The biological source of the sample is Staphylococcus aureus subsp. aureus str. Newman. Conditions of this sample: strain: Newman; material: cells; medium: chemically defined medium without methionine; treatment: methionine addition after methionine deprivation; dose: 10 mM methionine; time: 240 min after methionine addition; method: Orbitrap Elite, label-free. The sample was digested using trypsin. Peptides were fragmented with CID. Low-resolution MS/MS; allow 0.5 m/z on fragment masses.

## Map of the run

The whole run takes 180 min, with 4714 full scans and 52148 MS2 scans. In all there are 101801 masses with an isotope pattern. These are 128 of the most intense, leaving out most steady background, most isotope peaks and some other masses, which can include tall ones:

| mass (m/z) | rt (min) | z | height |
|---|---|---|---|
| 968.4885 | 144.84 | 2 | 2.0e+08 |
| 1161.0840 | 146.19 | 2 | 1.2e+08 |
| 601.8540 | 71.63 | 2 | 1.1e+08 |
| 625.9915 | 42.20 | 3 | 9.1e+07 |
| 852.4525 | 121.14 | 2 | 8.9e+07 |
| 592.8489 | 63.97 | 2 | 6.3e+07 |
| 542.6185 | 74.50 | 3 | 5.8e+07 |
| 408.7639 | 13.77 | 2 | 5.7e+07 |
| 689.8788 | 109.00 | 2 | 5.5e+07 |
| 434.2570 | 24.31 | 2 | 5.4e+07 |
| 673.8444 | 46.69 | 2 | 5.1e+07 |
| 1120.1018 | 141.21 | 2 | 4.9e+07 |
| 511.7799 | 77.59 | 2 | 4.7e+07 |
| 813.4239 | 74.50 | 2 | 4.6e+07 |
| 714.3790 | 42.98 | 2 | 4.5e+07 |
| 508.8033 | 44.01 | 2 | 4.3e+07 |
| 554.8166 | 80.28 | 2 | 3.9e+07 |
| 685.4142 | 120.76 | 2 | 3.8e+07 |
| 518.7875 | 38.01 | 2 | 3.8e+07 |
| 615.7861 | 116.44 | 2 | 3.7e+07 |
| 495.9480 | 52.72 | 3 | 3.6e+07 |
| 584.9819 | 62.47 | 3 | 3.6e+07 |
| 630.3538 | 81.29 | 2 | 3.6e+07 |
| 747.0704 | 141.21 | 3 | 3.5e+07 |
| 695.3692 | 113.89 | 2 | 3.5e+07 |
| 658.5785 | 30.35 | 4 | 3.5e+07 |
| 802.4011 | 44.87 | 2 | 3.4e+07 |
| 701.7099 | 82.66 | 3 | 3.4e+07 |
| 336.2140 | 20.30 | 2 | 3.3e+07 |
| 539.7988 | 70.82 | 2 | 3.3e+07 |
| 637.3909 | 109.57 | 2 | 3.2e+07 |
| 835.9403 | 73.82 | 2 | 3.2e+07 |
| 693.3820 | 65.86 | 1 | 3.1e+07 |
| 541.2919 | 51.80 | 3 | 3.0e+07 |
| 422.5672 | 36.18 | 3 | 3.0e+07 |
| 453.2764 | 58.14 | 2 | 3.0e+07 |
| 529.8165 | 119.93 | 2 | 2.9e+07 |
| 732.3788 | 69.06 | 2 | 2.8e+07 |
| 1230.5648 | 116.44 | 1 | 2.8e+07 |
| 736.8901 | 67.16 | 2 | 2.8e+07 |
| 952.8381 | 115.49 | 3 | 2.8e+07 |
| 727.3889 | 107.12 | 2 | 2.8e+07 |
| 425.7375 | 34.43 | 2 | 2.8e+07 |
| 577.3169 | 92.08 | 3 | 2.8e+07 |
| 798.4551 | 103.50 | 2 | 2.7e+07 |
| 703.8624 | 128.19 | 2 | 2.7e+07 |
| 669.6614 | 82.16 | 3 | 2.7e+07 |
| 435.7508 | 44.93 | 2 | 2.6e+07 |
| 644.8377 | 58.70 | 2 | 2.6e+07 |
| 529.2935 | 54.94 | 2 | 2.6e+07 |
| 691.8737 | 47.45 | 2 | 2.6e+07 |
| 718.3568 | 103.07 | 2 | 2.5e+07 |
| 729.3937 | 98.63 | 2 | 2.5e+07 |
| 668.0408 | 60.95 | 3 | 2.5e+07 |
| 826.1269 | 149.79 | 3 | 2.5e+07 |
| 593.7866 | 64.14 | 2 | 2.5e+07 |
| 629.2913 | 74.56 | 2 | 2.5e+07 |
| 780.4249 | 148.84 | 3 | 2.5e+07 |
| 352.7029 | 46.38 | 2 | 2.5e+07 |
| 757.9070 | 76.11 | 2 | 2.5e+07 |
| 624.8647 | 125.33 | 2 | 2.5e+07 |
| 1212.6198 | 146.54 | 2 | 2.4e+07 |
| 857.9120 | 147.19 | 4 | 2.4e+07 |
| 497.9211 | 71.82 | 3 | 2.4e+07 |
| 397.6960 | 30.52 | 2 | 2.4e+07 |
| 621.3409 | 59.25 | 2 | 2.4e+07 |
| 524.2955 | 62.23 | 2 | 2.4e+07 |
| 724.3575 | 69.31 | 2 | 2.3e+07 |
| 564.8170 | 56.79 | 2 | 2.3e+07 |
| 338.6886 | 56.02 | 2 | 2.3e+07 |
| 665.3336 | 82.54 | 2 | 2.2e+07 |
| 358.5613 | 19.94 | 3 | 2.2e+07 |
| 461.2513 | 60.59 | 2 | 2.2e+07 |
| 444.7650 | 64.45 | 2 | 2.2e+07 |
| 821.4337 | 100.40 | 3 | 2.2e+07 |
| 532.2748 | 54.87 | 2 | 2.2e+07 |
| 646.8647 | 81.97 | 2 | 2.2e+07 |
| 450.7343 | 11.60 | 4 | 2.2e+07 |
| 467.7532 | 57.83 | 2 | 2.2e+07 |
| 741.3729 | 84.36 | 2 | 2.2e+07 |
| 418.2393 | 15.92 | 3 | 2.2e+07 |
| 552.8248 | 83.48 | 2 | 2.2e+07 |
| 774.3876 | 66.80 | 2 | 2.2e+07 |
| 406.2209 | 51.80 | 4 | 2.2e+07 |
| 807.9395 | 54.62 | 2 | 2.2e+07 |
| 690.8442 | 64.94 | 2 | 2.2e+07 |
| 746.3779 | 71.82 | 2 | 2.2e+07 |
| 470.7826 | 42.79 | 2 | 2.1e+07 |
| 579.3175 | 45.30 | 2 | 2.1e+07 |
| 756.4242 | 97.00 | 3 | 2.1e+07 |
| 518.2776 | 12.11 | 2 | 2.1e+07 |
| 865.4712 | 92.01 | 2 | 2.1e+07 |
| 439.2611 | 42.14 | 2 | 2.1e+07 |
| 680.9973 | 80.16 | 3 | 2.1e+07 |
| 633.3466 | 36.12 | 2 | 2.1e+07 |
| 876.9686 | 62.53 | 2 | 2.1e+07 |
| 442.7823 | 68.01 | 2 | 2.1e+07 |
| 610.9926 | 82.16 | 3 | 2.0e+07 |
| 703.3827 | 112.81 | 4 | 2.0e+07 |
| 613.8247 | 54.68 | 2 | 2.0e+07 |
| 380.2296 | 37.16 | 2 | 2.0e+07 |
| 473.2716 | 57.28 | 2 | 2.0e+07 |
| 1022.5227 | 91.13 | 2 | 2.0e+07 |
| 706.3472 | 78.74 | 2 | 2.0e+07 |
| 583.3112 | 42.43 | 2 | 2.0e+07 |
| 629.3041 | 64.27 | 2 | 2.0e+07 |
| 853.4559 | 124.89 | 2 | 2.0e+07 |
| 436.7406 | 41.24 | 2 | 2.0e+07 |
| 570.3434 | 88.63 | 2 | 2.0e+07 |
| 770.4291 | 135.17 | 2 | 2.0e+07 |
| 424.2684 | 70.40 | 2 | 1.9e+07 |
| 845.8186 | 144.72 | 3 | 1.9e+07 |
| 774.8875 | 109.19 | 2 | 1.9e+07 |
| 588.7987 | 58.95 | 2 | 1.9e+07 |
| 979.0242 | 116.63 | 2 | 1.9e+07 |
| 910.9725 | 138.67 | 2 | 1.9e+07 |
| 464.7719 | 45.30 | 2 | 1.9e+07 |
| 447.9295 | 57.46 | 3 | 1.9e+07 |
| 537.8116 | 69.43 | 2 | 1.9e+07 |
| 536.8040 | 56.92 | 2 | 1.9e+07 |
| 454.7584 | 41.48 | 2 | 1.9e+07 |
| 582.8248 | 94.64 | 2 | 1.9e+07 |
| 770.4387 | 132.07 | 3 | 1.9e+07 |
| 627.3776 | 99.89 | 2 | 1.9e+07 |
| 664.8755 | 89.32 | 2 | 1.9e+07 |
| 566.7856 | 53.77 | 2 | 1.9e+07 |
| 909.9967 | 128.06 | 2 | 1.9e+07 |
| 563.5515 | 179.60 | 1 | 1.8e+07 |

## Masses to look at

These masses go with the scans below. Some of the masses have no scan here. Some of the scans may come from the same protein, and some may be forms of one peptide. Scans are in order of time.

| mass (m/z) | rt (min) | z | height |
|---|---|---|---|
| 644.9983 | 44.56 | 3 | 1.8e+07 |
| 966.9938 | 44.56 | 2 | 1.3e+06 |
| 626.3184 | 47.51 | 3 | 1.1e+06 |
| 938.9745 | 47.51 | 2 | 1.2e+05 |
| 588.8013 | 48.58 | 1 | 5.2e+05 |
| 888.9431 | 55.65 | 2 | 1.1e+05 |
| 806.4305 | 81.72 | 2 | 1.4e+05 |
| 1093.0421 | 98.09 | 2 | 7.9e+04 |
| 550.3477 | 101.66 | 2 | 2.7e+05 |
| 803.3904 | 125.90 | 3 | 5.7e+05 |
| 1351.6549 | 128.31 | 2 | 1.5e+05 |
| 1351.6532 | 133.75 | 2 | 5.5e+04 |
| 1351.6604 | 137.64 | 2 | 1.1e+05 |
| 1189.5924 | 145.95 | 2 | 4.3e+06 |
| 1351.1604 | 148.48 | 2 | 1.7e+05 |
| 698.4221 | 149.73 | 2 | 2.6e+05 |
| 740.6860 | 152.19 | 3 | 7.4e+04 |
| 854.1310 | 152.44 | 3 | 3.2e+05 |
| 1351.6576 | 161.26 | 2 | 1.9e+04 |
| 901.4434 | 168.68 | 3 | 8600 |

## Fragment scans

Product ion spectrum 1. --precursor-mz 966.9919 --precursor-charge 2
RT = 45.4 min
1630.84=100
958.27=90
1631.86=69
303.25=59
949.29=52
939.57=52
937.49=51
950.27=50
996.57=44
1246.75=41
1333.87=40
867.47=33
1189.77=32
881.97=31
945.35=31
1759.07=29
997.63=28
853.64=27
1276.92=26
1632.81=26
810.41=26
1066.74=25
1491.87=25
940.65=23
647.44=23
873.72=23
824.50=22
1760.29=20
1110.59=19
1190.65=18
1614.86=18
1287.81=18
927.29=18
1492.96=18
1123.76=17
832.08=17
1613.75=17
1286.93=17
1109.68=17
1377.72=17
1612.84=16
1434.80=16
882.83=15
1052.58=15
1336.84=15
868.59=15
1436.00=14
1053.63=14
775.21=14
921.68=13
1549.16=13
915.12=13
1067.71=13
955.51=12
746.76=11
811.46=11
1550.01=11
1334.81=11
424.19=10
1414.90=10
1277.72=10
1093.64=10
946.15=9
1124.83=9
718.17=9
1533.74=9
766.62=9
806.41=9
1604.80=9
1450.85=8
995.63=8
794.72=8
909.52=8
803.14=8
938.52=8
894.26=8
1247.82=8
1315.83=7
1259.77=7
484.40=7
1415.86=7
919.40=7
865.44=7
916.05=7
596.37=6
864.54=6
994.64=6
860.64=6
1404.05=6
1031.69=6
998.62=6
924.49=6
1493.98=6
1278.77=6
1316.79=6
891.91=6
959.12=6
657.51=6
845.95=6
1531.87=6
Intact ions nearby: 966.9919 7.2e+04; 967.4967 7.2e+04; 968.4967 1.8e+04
Assigned peaks: 303.25 -> y(2); 647.44 -> y(5); 718.17 -> y(11)++; 775.21 -> y(12)++; 806.41 -> b(8)-H2O; 810.41 -> y(6); 811.46 -> y(6) iso1; 824.50 -> b(8); 881.97 -> y(14)++; 909.52 -> a(9); 919.40 -> b(9)-H2O; 937.49 -> b(9); 958.27 -> p-H2O++; 996.57 -> y(7); 997.63 -> y(7) iso1; 1109.68 -> y(8); 1123.76 -> b(10); 1124.83 -> b(10) iso1; 1246.75 -> y(9); 1247.82 -> y(9) iso1; 1315.83 -> y(10)-H2O; 1333.87 -> y(10); 1334.81 -> y(10) iso1; 1414.90 -> b(12); 1415.86 -> b(12) iso1; 1434.80 -> y(11); 1531.87 -> y(12)-NH3; 1612.84 -> b(14)-H2O; 1613.75 -> b(14)-H2O iso1; 1630.84 -> b(14); 1631.86 -> b(14) iso1; 1759.07 -> b(15)
First choice: GITINTSHIE[Carbamidomethyl]YQTDKR
Estimated confidence: 45%
Close rivals: [Carbamidomethyl]-GITINTSHIEYQTDKR, 5%
Protein: Elongation factor Tu (tuf, A6QEK0), if the peptide is right

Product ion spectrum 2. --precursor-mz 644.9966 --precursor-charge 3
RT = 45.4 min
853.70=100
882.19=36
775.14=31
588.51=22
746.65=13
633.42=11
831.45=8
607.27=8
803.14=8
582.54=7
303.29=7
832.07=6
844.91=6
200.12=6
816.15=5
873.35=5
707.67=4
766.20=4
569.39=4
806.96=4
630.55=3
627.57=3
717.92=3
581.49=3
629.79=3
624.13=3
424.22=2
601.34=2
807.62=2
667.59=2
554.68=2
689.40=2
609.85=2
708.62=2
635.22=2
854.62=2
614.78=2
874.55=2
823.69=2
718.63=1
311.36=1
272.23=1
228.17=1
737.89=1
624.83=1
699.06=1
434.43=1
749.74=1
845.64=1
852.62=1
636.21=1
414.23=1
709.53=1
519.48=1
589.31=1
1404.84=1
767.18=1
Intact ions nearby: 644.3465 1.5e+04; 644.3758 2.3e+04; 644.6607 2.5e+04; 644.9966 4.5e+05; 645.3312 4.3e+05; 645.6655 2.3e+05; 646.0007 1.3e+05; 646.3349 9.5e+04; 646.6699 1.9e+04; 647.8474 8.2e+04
Assigned peaks: 303.29 -> y(2); 588.51 -> y(14)+++; 624.13 -> y(9)++; 667.59 -> y(10)++; 717.92 -> y(11)++; 775.14 -> y(12)++; 806.96 -> b(14)-H2O++; 816.15 -> b(14)++; 831.45 -> y(13)++; 882.19 -> y(14)++
First choice: GITINTSH[Carbamidomethyl]IEYQTDKR
Estimated confidence: 40%
Close rivals: GITINTSHIE[Carbamidomethyl]YQTDKR, 15%; [Carbamidomethyl]-GITINTSHIEYQTDKR, 10%
Protein: Elongation factor Tu (tuf, A6QEK0), if the peptide is right

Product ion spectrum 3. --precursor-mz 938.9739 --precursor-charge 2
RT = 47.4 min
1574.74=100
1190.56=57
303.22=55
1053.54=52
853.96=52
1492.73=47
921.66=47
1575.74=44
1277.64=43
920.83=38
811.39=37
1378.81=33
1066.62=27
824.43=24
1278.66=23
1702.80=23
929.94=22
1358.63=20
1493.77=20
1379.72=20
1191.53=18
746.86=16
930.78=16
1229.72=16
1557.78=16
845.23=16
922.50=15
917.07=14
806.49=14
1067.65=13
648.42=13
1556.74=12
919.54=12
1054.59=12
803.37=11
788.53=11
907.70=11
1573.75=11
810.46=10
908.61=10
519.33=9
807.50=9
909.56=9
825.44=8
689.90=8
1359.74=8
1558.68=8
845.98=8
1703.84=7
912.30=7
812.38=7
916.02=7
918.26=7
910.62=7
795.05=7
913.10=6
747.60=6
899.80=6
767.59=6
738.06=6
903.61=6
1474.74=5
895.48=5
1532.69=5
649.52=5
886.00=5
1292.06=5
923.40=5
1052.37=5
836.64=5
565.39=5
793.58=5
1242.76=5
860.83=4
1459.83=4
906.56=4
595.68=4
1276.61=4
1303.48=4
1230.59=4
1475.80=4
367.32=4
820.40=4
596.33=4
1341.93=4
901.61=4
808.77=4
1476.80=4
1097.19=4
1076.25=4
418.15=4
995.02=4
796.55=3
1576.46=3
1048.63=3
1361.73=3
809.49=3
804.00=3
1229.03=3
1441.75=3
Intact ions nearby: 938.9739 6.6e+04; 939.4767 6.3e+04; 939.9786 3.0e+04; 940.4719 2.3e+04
Assigned peaks: 303.22 -> y(2); 367.32 -> b(4)-H2O; 418.15 -> y(3); 519.33 -> y(4); 648.42 -> y(5); 649.52 -> y(5) iso1; 689.90 -> y(11)++; 746.86 -> y(12)++; 803.37 -> y(13)++; 806.49 -> b(8)-H2O; 807.50 -> b(8)-H2O iso1; 811.39 -> y(6); 812.38 -> y(6) iso1; 824.43 -> b(8); 825.44 -> b(8) iso1; 853.96 -> y(14)++; 919.54 -> b(9)-H2O; 929.94 -> p-H2O++; 1048.63 -> b(10)-H2O; 1053.54 -> y(8); 1054.59 -> y(8) iso1; 1066.62 -> b(10); 1067.65 -> b(10) iso1; 1190.56 -> y(9); 1191.53 -> y(9) iso1; 1229.72 -> b(11); 1230.59 -> b(11) iso1; 1277.64 -> y(10); 1278.66 -> y(10) iso1; 1358.63 -> b(12); 1359.74 -> b(12) iso1; 1361.73 -> y(11)-NH3; 1378.81 -> y(11); 1379.72 -> y(11) iso1; 1441.75 -> b(13)-H2O; 1459.83 -> b(13); 1474.74 -> y(12)-H2O; 1475.80 -> y(12)-H2O iso1; 1492.73 -> y(12); 1493.77 -> y(12) iso1; 1556.74 -> b(14)-H2O; 1557.78 -> b(14)-NH3; 1558.68 -> b(14)-NH3 iso1; 1574.74 -> b(14); 1575.74 -> b(14) iso1; 1702.80 -> b(15); 1703.84 -> b(15) iso1
First choice: GITINTSHIEYQ[Deamidated]TDKR
Estimated confidence: 99%
Close rivals: n/a
Protein: Elongation factor Tu (tuf, A6QEK0)

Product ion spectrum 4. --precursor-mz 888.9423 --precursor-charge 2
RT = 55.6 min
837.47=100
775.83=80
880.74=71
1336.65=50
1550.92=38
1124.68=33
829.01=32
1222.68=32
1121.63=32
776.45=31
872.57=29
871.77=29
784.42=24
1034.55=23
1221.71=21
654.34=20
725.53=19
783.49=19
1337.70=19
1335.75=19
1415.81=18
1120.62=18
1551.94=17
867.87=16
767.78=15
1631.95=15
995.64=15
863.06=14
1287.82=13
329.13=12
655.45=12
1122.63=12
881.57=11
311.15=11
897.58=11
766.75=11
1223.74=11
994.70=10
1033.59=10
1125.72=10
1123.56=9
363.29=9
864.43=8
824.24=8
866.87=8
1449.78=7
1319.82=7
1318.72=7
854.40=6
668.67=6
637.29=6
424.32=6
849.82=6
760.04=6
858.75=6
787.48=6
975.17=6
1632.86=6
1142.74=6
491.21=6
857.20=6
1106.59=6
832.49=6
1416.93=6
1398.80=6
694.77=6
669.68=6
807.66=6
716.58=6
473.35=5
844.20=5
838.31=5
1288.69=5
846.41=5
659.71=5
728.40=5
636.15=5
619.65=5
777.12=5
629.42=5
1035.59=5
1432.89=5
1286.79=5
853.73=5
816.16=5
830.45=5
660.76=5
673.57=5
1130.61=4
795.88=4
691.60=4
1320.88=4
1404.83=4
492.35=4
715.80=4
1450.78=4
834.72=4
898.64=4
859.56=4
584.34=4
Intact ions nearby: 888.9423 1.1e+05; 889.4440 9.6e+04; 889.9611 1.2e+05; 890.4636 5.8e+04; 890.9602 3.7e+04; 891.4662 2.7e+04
Assigned peaks: 311.15 -> b(3)-H2O; 363.29 -> y(3); 424.32 -> b(4)-H2O; 473.35 -> y(4)-H2O; 491.21 -> y(4); 629.42 -> a(6); 654.34 -> y(5); 775.83 -> y(13)++; 783.49 -> y(6); 881.57 -> b(8); 994.70 -> b(9); 1033.59 -> y(8); 1106.59 -> b(10)-NH3; 1120.62 -> y(9); 1221.71 -> y(10); 1286.79 -> b(11); 1318.72 -> y(11)-NH3; 1319.82 -> y(11)-NH3 iso1; 1335.75 -> y(11)
First choice: [Carbamidomethyl]-GITINTSHIEYQTDK
Estimated confidence: 65%
Close rivals: n/a
Protein: Elongation factor Tu (tuf, A6QEK0), if the peptide is right

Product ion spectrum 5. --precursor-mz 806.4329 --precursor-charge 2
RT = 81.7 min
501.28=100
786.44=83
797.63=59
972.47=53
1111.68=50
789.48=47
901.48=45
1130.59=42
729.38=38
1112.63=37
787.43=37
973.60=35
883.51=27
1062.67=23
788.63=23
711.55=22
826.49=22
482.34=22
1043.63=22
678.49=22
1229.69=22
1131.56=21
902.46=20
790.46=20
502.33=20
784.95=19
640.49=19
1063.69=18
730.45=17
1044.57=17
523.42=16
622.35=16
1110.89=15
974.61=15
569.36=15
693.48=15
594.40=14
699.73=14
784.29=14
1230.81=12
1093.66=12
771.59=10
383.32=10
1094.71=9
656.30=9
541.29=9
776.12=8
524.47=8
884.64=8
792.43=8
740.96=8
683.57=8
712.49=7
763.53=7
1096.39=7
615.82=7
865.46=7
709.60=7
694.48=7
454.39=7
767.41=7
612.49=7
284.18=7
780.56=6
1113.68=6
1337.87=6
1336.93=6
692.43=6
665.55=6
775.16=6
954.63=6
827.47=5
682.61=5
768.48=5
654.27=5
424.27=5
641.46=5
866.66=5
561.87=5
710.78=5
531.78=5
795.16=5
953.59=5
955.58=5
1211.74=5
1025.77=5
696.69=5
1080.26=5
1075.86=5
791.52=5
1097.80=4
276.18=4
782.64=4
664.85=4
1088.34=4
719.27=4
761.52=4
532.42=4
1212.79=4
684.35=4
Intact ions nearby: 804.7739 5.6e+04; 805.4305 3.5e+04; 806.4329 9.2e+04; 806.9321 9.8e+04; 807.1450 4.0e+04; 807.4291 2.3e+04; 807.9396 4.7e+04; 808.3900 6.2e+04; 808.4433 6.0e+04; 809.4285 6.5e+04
Assigned peaks: 276.18 -> y(2); 284.18 -> b(3); 383.32 -> b(4); 454.39 -> a(5); 482.34 -> b(5); 501.28 -> y(4); 502.33 -> y(4) iso1; 569.36 -> b(6); 612.49 -> a(7); 622.35 -> b(7)-H2O; 640.49 -> b(7); 641.46 -> b(7) iso1; 664.85 -> y(13)++; 693.48 -> b(8)-H2O; 694.48 -> b(8)-H2O iso1; 711.55 -> b(8); 729.38 -> y(6); 730.45 -> y(6) iso1; 786.44 -> y(7); 787.43 -> y(7) iso1; 797.63 -> p-H2O++; 826.49 -> b(9); 827.47 -> b(9) iso1; 865.46 -> b(10)-H2O; 883.51 -> b(10); 884.64 -> b(10) iso1; 901.48 -> y(8); 902.46 -> y(8) iso1; 972.47 -> y(9); 973.60 -> y(9) iso1; 1043.63 -> y(10); 1044.57 -> y(10) iso1; 1093.66 -> b(12)-H2O; 1094.71 -> b(12)-H2O iso1; 1111.68 -> b(12); 1112.63 -> b(12) iso1; 1130.59 -> y(11); 1131.56 -> y(11) iso1; 1229.69 -> y(12); 1230.81 -> y(12) iso1
First choice: GILVVSAADGPMPQTR
Estimated confidence: 99%
Close rivals: n/a
Protein: Elongation factor Tu (tuf, A6QEK0)

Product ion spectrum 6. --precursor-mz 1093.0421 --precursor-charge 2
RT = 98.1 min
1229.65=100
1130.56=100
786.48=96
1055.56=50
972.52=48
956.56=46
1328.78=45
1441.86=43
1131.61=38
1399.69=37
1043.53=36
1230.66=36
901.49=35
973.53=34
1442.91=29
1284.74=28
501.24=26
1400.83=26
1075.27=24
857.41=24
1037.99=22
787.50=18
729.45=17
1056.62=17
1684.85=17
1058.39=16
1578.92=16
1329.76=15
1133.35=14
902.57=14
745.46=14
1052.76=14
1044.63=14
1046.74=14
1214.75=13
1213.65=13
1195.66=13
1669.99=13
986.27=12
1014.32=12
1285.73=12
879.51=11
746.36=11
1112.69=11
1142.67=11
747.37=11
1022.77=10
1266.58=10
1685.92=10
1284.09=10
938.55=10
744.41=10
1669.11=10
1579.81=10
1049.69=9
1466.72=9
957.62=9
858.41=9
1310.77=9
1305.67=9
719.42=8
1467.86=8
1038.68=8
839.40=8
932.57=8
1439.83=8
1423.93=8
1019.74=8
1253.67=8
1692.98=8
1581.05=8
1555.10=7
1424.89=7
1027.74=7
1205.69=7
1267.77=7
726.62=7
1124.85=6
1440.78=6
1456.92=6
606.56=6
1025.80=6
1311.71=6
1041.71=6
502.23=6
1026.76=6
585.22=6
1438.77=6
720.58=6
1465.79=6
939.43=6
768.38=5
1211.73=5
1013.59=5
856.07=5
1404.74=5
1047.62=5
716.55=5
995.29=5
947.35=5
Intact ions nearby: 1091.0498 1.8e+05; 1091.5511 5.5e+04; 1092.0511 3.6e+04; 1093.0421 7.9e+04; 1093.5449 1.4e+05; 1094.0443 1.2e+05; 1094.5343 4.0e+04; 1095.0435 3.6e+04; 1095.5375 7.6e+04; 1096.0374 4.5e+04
Against scan 5, the neutral mass is about 573.22 Da heavier. Recurring here: that scan's y(4), y(6), y(7), y(8), y(9), y(10), y(11) and y(12). Moved by the same mass: scan 5's b(3) to 857.41 (b(9) here), b(4) to 956.56 (b(10) here), b(5) to 1055.56 (b(11) here), b(6) to 1142.67 (b(12) here), b(7) to 1213.65 (b(13) here).
Assigned peaks: 501.24 -> y(4); 502.23 -> y(4) iso1; 729.45 -> y(6); 744.41 -> b(8); 768.38 -> y(7)-H2O; 786.48 -> y(7); 787.50 -> y(7) iso1; 839.40 -> b(9)-H2O; 857.41 -> b(9); 858.41 -> b(9) iso1; 901.49 -> y(8); 902.57 -> y(8) iso1; 938.55 -> b(10)-H2O; 956.56 -> b(10); 957.62 -> b(10) iso1; 972.52 -> y(9); 973.53 -> y(9) iso1; 1038.68 -> b(11)-NH3; 1043.53 -> y(10); 1044.63 -> y(10) iso1; 1055.56 -> b(11); 1056.62 -> b(11) iso1; 1130.56 -> y(11); 1131.61 -> y(11) iso1; 1142.67 -> b(12); 1195.66 -> b(13)-H2O; 1211.73 -> y(12)-H2O; 1213.65 -> b(13); 1229.65 -> y(12); 1230.66 -> y(12) iso1; 1284.74 -> b(14); 1285.73 -> b(14) iso1; 1328.78 -> y(13); 1329.76 -> y(13) iso1; 1399.69 -> b(15); 1400.83 -> b(15) iso1; 1438.77 -> b(16)-H2O; 1439.83 -> b(16)-NH3; 1440.78 -> b(16)-NH3 iso1; 1441.86 -> y(14); 1442.91 -> y(14) iso1; 1684.85 -> b(18); 1685.92 -> b(18) iso1
First choice: AAQMDGGILVVSAADGPMPQTR
Estimated confidence: 99%
Close rivals: n/a
Protein: Elongation factor Tu (tuf, A6QEK0)

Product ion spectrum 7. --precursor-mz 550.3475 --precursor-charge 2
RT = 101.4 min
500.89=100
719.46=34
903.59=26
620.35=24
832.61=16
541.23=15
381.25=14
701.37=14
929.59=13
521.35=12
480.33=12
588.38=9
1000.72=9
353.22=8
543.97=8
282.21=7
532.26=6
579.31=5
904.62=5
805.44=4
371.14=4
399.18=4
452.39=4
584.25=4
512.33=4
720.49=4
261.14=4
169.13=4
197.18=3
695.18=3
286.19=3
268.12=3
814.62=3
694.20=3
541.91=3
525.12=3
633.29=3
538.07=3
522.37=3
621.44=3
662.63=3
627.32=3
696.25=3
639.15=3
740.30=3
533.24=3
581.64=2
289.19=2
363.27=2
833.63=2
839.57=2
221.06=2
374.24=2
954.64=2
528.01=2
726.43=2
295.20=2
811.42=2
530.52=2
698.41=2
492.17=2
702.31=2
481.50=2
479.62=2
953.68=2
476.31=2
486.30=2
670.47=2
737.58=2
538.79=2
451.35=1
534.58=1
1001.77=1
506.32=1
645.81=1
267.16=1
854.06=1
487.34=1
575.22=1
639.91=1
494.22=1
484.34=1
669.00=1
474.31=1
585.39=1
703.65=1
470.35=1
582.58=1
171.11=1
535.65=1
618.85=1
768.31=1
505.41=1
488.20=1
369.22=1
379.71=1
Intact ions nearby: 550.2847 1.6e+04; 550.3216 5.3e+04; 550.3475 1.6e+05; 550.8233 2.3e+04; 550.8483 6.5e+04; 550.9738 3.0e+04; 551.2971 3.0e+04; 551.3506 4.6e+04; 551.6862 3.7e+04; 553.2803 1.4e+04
Assigned peaks: 169.13 -> a(2); 197.18 -> b(2); 261.14 -> y(2); 268.12 -> b(3); 353.22 -> a(4); 363.27 -> b(4)-H2O; 374.24 -> y(3); 381.25 -> b(4); 480.33 -> b(5); 481.50 -> b(5) iso1; 500.89 -> y(9)++; 521.35 -> y(4); 522.37 -> y(4) iso1; 541.23 -> p-H2O++; 579.31 -> b(6); 620.35 -> y(5); 621.44 -> y(5) iso1; 719.46 -> y(6); 720.49 -> y(6) iso1; 726.43 -> b(7); 832.61 -> y(7); 833.63 -> y(7) iso1; 839.57 -> b(8); 903.59 -> y(8); 904.62 -> y(8) iso1; 1000.72 -> y(9); 1001.77 -> y(9) iso1
First choice: VPALVVFLNK
Estimated confidence: 99%
Close rivals: n/a
Protein: Elongation factor Tu (tuf, A6QEK0)

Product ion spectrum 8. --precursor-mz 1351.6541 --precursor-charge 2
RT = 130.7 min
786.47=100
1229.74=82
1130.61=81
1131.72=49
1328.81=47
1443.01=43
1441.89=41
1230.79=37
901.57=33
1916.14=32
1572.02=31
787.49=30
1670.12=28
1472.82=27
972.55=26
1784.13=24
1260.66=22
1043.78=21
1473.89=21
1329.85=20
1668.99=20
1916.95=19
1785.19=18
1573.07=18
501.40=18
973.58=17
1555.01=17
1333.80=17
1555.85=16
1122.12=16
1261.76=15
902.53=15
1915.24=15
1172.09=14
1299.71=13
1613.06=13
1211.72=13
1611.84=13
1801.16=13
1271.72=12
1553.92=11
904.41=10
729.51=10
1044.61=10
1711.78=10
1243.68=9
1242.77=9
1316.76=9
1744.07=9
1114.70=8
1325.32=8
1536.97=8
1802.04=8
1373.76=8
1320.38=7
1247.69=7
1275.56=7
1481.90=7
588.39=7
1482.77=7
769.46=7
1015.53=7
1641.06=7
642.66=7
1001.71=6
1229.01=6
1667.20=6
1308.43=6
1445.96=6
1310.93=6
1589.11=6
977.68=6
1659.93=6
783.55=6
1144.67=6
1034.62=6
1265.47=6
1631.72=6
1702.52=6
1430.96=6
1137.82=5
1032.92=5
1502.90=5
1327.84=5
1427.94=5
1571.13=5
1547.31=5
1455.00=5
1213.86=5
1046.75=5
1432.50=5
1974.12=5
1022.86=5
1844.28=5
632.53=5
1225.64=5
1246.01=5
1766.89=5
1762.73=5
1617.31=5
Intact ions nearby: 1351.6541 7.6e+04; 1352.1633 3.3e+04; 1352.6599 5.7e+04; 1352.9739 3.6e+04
Assigned peaks: 501.40 -> y(4); 588.39 -> b(6); 632.53 -> y(5); 729.51 -> y(6); 786.47 -> y(7); 901.57 -> y(8); 902.53 -> y(8) iso1; 972.55 -> y(9); 973.58 -> y(9) iso1; 1015.53 -> b(10)-H2O; 1043.78 -> y(10); 1044.61 -> y(10) iso1; 1130.61 -> y(11); 1131.72 -> y(11) iso1; 1211.72 -> y(12)-H2O; 1229.74 -> y(12); 1230.79 -> y(12) iso1; 1242.77 -> b(13)-H2O; 1243.68 -> b(13)-NH3; 1260.66 -> b(13); 1261.76 -> b(13) iso1; 1328.81 -> y(13); 1329.85 -> y(13) iso1; 1373.76 -> b(14); 1441.89 -> y(14); 1443.01 -> y(14) iso1; 1472.82 -> b(15); 1473.89 -> b(15) iso1; 1536.97 -> y(15)-H2O; 1553.92 -> b(16)-H2O; 1555.01 -> y(15); 1555.85 -> y(15) iso1; 1572.02 -> b(16); 1573.07 -> b(16) iso1; 1611.84 -> y(16); 1641.06 -> b(17)-H2O; 1668.99 -> y(17); 1784.13 -> y(18); 1785.19 -> y(18) iso1; 1801.16 -> b(19); 1802.04 -> b(19) iso1; 1915.24 -> y(19); 1916.14 -> b(20); 1916.95 -> b(20) iso1
First choice: NMITGAAQMDGGILVVSAADGPMPQTR selected as M+1
Estimated confidence: 75%
Close rivals: n/a
Protein: Elongation factor Tu (tuf, A6QEK0), if the peptide is right

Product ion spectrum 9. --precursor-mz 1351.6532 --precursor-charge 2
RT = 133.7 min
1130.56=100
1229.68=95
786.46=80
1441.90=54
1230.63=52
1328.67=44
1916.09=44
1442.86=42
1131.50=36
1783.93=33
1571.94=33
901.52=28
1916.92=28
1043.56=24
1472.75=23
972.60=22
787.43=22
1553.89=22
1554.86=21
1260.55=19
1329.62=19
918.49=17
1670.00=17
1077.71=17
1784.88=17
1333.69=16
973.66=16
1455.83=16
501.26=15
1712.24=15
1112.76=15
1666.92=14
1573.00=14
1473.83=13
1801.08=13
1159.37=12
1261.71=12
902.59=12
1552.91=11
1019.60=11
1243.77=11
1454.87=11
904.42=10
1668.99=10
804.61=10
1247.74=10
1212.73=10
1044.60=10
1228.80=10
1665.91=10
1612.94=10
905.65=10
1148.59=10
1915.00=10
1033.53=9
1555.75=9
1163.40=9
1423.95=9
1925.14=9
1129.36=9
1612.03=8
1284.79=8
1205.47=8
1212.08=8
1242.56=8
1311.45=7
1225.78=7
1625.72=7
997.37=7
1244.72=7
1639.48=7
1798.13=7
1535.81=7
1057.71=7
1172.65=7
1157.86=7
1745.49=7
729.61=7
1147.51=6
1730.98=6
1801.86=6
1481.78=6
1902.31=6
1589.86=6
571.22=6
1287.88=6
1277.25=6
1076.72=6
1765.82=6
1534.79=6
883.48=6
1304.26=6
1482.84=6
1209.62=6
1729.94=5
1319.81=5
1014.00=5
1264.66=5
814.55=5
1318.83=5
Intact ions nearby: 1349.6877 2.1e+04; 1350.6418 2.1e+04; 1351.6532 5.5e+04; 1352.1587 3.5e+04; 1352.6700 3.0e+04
Assigned peaks: none made
First choice: none found

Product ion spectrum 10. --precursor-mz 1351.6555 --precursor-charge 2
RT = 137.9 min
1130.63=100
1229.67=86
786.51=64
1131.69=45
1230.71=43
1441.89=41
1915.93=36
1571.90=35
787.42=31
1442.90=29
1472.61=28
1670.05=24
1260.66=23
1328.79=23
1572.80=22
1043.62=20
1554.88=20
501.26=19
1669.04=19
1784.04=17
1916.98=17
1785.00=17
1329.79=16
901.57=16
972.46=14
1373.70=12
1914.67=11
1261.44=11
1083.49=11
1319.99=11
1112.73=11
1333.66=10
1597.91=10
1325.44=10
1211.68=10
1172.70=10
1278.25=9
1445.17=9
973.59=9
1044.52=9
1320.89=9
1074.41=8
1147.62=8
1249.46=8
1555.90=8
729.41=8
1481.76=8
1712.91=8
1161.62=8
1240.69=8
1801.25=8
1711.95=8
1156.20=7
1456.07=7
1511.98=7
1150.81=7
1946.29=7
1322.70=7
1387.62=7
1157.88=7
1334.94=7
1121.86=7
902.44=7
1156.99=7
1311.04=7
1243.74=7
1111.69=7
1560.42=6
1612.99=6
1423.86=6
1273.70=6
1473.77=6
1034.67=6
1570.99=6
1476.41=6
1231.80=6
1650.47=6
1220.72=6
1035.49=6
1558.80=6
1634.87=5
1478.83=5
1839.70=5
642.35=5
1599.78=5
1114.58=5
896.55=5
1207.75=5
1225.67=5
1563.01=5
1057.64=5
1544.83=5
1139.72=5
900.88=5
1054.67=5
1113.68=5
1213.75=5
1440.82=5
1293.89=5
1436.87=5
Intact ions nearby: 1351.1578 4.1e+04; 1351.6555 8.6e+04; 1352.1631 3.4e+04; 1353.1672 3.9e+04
Assigned peaks: 501.26 -> y(4); 642.35 -> b(7)-NH3; 729.41 -> y(6); 786.51 -> y(7); 901.57 -> y(8) or b(9)-NH3; 972.46 -> y(9); 973.59 -> y(9) iso1; 1043.62 -> y(10); 1044.52 -> y(10) iso1; 1057.64 -> y(21)++; 1112.73 -> y(23)-H2O++ or y(11)-H2O; 1130.63 -> y(11); 1131.69 -> y(11) iso1; 1147.62 -> b(12); 1211.68 -> y(12)-H2O; 1229.67 -> y(12); 1230.71 -> y(12) iso1; 1243.74 -> b(13)-NH3; 1260.66 -> b(13); 1328.79 -> y(13); 1329.79 -> y(13) iso1; 1373.70 -> b(14); 1423.86 -> y(14)-H2O; 1441.89 -> y(14); 1442.90 -> y(14) iso1; 1554.88 -> y(15); 1555.90 -> y(15) iso1; 1571.90 -> b(16); 1572.80 -> b(16) iso1; 1669.04 -> y(17); 1670.05 -> y(17) iso1; 1711.95 -> b(18)-H2O; 1784.04 -> y(18); 1785.00 -> y(18) iso1; 1915.93 -> b(20); 1916.98 -> b(20) iso1
First choice: NMITGAAQMDGGILVVSAADGPMPQTR selected as M+1
Estimated confidence: 75%
Close rivals: n/a
Protein: Elongation factor Tu (tuf, A6QEK0), if the peptide is right

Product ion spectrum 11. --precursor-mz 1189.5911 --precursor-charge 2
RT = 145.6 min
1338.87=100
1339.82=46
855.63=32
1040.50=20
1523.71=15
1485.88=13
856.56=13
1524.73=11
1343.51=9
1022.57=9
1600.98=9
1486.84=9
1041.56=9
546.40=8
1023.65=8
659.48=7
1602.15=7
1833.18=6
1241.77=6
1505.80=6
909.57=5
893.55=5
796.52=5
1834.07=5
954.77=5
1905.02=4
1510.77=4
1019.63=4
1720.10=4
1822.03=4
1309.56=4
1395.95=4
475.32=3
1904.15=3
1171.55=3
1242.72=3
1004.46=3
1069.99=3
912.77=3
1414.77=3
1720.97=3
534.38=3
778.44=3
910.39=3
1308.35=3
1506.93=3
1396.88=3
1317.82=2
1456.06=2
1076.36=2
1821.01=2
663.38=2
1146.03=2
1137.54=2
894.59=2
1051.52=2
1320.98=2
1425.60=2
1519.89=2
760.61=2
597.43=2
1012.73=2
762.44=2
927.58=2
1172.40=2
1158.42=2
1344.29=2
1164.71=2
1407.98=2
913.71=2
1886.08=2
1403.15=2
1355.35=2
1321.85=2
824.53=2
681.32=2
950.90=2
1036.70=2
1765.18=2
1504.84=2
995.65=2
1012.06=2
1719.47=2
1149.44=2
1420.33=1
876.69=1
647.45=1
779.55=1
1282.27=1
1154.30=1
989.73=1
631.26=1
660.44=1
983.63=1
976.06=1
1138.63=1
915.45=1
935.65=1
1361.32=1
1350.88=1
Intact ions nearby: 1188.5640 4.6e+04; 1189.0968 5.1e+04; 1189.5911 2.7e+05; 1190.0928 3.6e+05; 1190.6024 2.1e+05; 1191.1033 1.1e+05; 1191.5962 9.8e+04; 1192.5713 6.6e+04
Assigned peaks: none made
First choice: no reliable match

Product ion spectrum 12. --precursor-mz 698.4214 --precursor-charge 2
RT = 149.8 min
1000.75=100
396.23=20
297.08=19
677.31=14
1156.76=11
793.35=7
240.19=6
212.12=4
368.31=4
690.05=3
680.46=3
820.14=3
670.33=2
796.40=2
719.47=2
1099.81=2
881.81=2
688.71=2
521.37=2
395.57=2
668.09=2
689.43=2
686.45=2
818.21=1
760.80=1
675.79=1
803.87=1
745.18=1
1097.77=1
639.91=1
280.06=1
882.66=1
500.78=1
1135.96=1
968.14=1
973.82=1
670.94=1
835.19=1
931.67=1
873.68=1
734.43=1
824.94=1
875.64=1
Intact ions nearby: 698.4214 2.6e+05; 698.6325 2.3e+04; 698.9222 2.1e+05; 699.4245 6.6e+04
Compared with scan 7, this peptide measures about 296.15 Da heavier. Shared peaks include that scan's y(4) and y(9). Moved by the same mass: that scan's b(4) to 677.31 (b(7) here).
Assigned peaks: 212.12 -> a(2); 240.19 -> b(2); 297.08 -> b(3); 368.31 -> a(4); 396.23 -> b(4); 521.37 -> y(4); 677.31 -> b(7); 1000.75 -> y(9); 1156.76 -> y(11)
First choice: [Delta:H(2)C(2)]-NVGVPALVVFLNK
Estimated confidence: 90%
Close rivals: n/a
Protein: Elongation factor Tu (tuf, A6QEK0)

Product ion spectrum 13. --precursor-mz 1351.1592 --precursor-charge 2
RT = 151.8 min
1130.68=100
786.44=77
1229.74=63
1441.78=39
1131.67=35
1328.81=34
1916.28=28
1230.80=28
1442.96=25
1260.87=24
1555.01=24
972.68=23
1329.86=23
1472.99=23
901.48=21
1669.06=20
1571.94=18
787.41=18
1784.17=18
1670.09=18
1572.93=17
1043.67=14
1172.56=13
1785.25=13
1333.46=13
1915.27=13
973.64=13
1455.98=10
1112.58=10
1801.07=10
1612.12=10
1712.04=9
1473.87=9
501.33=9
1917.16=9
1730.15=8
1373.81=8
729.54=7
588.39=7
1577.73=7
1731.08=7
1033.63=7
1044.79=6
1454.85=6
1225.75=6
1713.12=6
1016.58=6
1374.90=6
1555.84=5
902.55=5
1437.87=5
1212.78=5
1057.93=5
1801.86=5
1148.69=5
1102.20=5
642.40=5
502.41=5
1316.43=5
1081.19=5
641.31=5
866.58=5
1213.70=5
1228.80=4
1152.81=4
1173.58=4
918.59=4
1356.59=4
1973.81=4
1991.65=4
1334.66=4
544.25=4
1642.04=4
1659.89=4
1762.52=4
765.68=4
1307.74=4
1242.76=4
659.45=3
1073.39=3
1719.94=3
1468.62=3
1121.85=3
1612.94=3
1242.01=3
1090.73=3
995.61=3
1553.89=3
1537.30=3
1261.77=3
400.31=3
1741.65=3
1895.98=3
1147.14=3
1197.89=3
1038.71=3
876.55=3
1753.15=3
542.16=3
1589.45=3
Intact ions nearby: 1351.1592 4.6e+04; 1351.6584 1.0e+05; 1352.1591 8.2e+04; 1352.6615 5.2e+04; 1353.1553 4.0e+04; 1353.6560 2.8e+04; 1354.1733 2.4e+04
Compared with scan 6, this peptide measures about 516.23 Da heavier. Shared peaks include that scan's y(6), y(7), y(9), y(10), y(11), y(12), y(13) and y(14). Moved by the same mass: scan 6's b(8) to 1260.87 (b(13) here), b(9) to 1373.81 (b(14) here), b(10) to 1472.99 (b(15) here), b(11) to 1571.94 (b(16) here), b(13) to 1730.15 (b(18) here).
Assigned peaks: 501.33 -> y(4); 588.39 -> b(6); 641.31 -> b(7)-H2O; 642.40 -> b(7)-NH3; 659.45 -> b(7); 729.54 -> y(6); 786.44 -> y(7); 901.48 -> y(8) or b(9)-NH3; 918.59 -> b(9); 972.68 -> y(9); 973.64 -> y(9) iso1; 1016.58 -> b(10)-NH3; 1033.63 -> b(10); 1043.67 -> y(10); 1044.79 -> y(10) iso1; 1090.73 -> b(11); 1112.58 -> y(11)-H2O or y(23)-H2O++; 1121.85 -> y(23)++; 1130.68 -> y(11); 1131.67 -> y(11) iso1; 1172.56 -> y(24)++; 1212.78 -> y(12)-NH3; 1213.70 -> y(12)-NH3 iso1; 1228.80 -> y(25)++; 1229.74 -> y(12); 1230.80 -> y(12) iso1; 1242.76 -> b(13)-H2O; 1260.87 -> b(13); 1261.77 -> b(13) iso1; 1328.81 -> y(13); 1329.86 -> y(13) iso1; 1373.81 -> b(14); 1374.90 -> b(14) iso1; 1441.78 -> y(14); 1442.96 -> y(14) iso1; 1454.85 -> b(15)-H2O; 1455.98 -> b(15)-NH3; 1472.99 -> b(15); 1473.87 -> b(15) iso1; 1553.89 -> b(16)-H2O; 1555.01 -> y(15); 1555.84 -> y(15) iso1; 1571.94 -> b(16); 1572.93 -> b(16) iso1; 1612.12 -> y(16); 1612.94 -> y(16) iso1; 1642.04 -> b(17)-NH3; 1669.06 -> y(17); 1670.09 -> y(17) iso1; 1712.04 -> b(18)-H2O; 1730.15 -> b(18); 1731.08 -> b(18) iso1; 1784.17 -> y(18); 1785.25 -> y(18) iso1; 1801.07 -> b(19); 1915.27 -> y(19); 1916.28 -> b(20); 1917.16 -> b(20) iso1
First choice: NMITGAAQMDGGILVVSAADGPMPQTR
Estimated confidence: 99%
Close rivals: n/a
Protein: Elongation factor Tu (tuf, A6QEK0)

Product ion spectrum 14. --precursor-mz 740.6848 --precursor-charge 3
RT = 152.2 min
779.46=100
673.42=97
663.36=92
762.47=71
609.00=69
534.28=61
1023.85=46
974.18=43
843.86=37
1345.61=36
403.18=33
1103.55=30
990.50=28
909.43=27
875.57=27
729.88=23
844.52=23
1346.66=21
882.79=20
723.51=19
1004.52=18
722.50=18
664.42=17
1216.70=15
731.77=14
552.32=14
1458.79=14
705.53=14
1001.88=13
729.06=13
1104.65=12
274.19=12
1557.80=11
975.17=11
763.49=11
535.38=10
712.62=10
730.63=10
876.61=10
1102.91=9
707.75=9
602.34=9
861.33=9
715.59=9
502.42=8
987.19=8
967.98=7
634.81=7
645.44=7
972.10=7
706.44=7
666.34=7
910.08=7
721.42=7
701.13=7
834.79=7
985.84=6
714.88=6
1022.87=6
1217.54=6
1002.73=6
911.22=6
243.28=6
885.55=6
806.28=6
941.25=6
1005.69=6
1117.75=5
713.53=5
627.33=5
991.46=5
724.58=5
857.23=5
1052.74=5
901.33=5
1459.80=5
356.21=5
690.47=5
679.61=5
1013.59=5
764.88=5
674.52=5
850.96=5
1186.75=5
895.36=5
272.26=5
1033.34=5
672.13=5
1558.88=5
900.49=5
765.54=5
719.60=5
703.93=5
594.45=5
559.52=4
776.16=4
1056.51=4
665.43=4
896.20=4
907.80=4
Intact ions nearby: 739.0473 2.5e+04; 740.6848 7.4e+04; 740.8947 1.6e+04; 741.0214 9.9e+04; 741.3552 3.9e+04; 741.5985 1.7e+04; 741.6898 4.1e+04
Assigned peaks: 272.26 -> b(2); 274.19 -> y(2); 403.18 -> b(3) or y(3); 502.42 -> b(4); 534.28 -> y(4); 535.38 -> y(4) iso1; 552.32 -> b(9)++; 559.52 -> y(9)++; 609.00 -> b(10)++; 645.44 -> y(5)-H2O; 663.36 -> y(5); 664.42 -> y(5) iso1; 673.42 -> b(11)++; 729.88 -> b(12)++; 762.47 -> y(6); 763.49 -> y(6) iso1; 779.46 -> b(13)++; 843.86 -> b(14)++; 861.33 -> b(7); 875.57 -> y(7); 876.61 -> y(7) iso1; 909.43 -> b(15)++ or y(15)++; 974.18 -> b(16)++; 990.50 -> b(8); 991.46 -> b(8) iso1; 1004.52 -> y(8); 1005.69 -> y(8) iso1; 1023.85 -> b(17)++; 1103.55 -> b(9); 1104.65 -> b(9) iso1; 1117.75 -> y(9); 1216.70 -> b(10); 1217.54 -> b(10) iso1; 1345.61 -> b(11); 1346.66 -> b(11) iso1; 1458.79 -> b(12); 1459.80 -> b(12) iso1; 1557.80 -> b(13); 1558.88 -> b(13) iso1
First choice: [Carbamidomethyl]-VDMVDDEELLELVEMEVR
Estimated confidence: 40%
Close rivals: VD[Carbamidomethyl]MVDDEELLELVEMEVR, 10%; VDMVDD[Carbamidomethyl]EELLELVEMEVR, 5%; VDMVD[Carbamidomethyl]DEELLELVEMEVR, 5%
Protein: Elongation factor Tu (tuf, A6QEK0), if the peptide is right

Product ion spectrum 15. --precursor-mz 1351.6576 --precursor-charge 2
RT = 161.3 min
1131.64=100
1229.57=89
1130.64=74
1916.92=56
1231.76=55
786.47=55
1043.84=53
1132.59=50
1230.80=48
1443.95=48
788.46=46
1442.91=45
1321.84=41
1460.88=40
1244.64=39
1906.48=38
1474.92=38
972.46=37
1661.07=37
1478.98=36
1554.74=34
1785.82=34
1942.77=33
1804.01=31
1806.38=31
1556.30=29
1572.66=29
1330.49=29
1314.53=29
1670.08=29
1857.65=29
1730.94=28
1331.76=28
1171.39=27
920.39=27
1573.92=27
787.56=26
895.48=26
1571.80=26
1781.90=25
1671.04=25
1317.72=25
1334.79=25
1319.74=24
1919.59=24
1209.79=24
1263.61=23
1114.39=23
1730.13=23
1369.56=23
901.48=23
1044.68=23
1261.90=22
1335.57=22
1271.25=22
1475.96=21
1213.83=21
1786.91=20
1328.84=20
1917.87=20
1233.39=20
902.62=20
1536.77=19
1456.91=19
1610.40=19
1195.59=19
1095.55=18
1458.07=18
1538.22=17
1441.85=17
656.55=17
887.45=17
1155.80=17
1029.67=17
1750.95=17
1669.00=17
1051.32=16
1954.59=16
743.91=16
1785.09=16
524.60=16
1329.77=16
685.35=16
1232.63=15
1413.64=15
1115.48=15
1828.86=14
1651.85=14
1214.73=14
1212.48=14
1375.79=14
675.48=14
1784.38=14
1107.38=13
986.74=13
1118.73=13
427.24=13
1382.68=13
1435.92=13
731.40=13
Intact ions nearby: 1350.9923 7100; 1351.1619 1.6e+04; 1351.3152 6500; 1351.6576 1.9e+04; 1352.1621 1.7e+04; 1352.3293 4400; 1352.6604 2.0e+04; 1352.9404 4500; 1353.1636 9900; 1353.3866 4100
Assigned peaks: 786.47 -> y(7); 787.56 -> y(7) iso1; 788.46 -> b(8); 901.48 -> y(8) or b(9)-H2O; 972.46 -> y(9); 1130.64 -> y(11); 1229.57 -> y(12); 1328.84 -> y(13); 1329.77 -> y(13) iso1; 1441.85 -> y(14); 1554.74 -> y(15); 1572.66 -> b(16); 1651.85 -> y(17)-NH3; 1669.00 -> y(17); 1730.94 -> b(18); 1916.92 -> b(20); 1917.87 -> b(20) iso1
First choice: NMITGAAQ[Deamidated]MDGGILVVSAADGPMPQTR
Estimated confidence: 45%
Close rivals: N[Deamidated]MITGAAQMDGGILVVSAADGPMPQTR, 30%
Protein: Elongation factor Tu (tuf, A6QEK0), if the peptide is right

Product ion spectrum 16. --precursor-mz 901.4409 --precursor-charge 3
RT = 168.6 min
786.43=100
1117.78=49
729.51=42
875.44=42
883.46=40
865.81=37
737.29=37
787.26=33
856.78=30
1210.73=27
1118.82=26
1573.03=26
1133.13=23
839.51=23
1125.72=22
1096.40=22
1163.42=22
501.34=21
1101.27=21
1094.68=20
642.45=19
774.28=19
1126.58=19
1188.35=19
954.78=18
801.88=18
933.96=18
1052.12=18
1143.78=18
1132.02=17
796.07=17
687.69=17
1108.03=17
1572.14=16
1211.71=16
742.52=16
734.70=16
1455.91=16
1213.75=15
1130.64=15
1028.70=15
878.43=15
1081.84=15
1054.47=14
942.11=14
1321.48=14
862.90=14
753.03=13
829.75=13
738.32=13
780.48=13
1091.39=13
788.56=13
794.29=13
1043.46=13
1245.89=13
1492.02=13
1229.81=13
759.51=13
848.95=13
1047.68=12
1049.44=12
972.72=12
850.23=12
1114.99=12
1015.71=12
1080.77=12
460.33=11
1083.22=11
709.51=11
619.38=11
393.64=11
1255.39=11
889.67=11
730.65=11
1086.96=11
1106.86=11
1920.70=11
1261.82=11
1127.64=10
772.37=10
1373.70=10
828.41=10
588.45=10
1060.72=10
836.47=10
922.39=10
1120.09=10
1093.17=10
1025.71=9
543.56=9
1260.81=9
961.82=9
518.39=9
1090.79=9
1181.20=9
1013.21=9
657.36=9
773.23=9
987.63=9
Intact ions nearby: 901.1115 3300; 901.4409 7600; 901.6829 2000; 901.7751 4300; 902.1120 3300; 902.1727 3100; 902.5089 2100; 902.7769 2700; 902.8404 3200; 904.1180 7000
Assigned peaks: 460.33 -> b(4); 501.34 -> y(4); 588.45 -> b(6); 687.69 -> b(14)++; 729.51 -> y(6); 730.65 -> y(6) iso1; 737.29 -> b(15)++; 786.43 -> y(7); 787.26 -> y(7) iso1; 865.81 -> b(18)++; 883.46 -> y(8)-H2O or y(18)-H2O++; 1043.46 -> y(10); 1093.17 -> y(22)++; 1101.27 -> b(23)++; 1130.64 -> y(11); 1213.75 -> b(25)++; 1229.81 -> y(12); 1260.81 -> b(13); 1373.70 -> b(14)
First choice: NMITGAAQMDGGILVVSAADGPMPQTR selected as M+1
Estimated confidence: 75%
Close rivals: N[Deamidated]MITGAAQMDGGILVVSAADGPMPQTR, 10%; NMITGAAQ[Deamidated]MDGGILVVSAADGPMPQTR, 5%
Protein: Elongation factor Tu (tuf, A6QEK0)

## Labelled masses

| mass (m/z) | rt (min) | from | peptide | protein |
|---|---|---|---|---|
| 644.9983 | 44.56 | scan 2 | GITINTSH[Carbamidomethyl]IEYQTDKR (only a guess) | tuf, if the peptide is right |
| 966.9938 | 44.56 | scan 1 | GITINTSHIE[Carbamidomethyl]YQTDKR (only a guess) | tuf, if the peptide is right |
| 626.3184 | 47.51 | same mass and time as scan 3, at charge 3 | GITINTSHIEYQ[Deamidated]TDKR | tuf |
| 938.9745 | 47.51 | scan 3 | GITINTSHIEYQ[Deamidated]TDKR | tuf |
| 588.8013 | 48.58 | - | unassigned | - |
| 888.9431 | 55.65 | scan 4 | [Carbamidomethyl]-GITINTSHIEYQTDK (uncertain) | tuf, if the peptide is right |
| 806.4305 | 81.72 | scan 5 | GILVVSAADGPMPQTR | tuf |
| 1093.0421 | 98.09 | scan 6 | AAQMDGGILVVSAADGPMPQTR | tuf |
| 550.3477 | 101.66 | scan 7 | VPALVVFLNK | tuf |
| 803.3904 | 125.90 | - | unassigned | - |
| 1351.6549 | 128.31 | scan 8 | NMITGAAQMDGGILVVSAADGPMPQTR selected as M+1 (uncertain) | tuf, if the peptide is right |
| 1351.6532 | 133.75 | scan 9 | unassigned | - |
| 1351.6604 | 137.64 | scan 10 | NMITGAAQMDGGILVVSAADGPMPQTR selected as M+1 (uncertain) | tuf, if the peptide is right |
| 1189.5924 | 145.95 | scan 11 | unassigned | - |
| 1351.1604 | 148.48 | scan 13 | NMITGAAQMDGGILVVSAADGPMPQTR | tuf |
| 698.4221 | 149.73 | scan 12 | [Delta:H(2)C(2)]-NVGVPALVVFLNK | tuf |
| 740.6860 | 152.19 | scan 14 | [Carbamidomethyl]-VDMVDDEELLELVEMEVR (only a guess) | tuf, if the peptide is right |
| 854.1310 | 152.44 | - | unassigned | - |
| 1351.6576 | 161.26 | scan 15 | NMITGAAQ[Deamidated]MDGGILVVSAADGPMPQTR (only a guess) | tuf, if the peptide is right |
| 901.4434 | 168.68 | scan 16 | NMITGAAQMDGGILVVSAADGPMPQTR selected as M+1 (modification uncertain) | tuf |

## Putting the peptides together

- Scans 3, 5, 6, 7, 12, 13 and 16: 6 peptides of Elongation factor Tu (tuf, A6QEK0). These scans cover residues 60-75, 91-117 and 125-137 of its 394 residues. Scans 1, 2, 4, 8, 10, 14 and 15 may belong here too.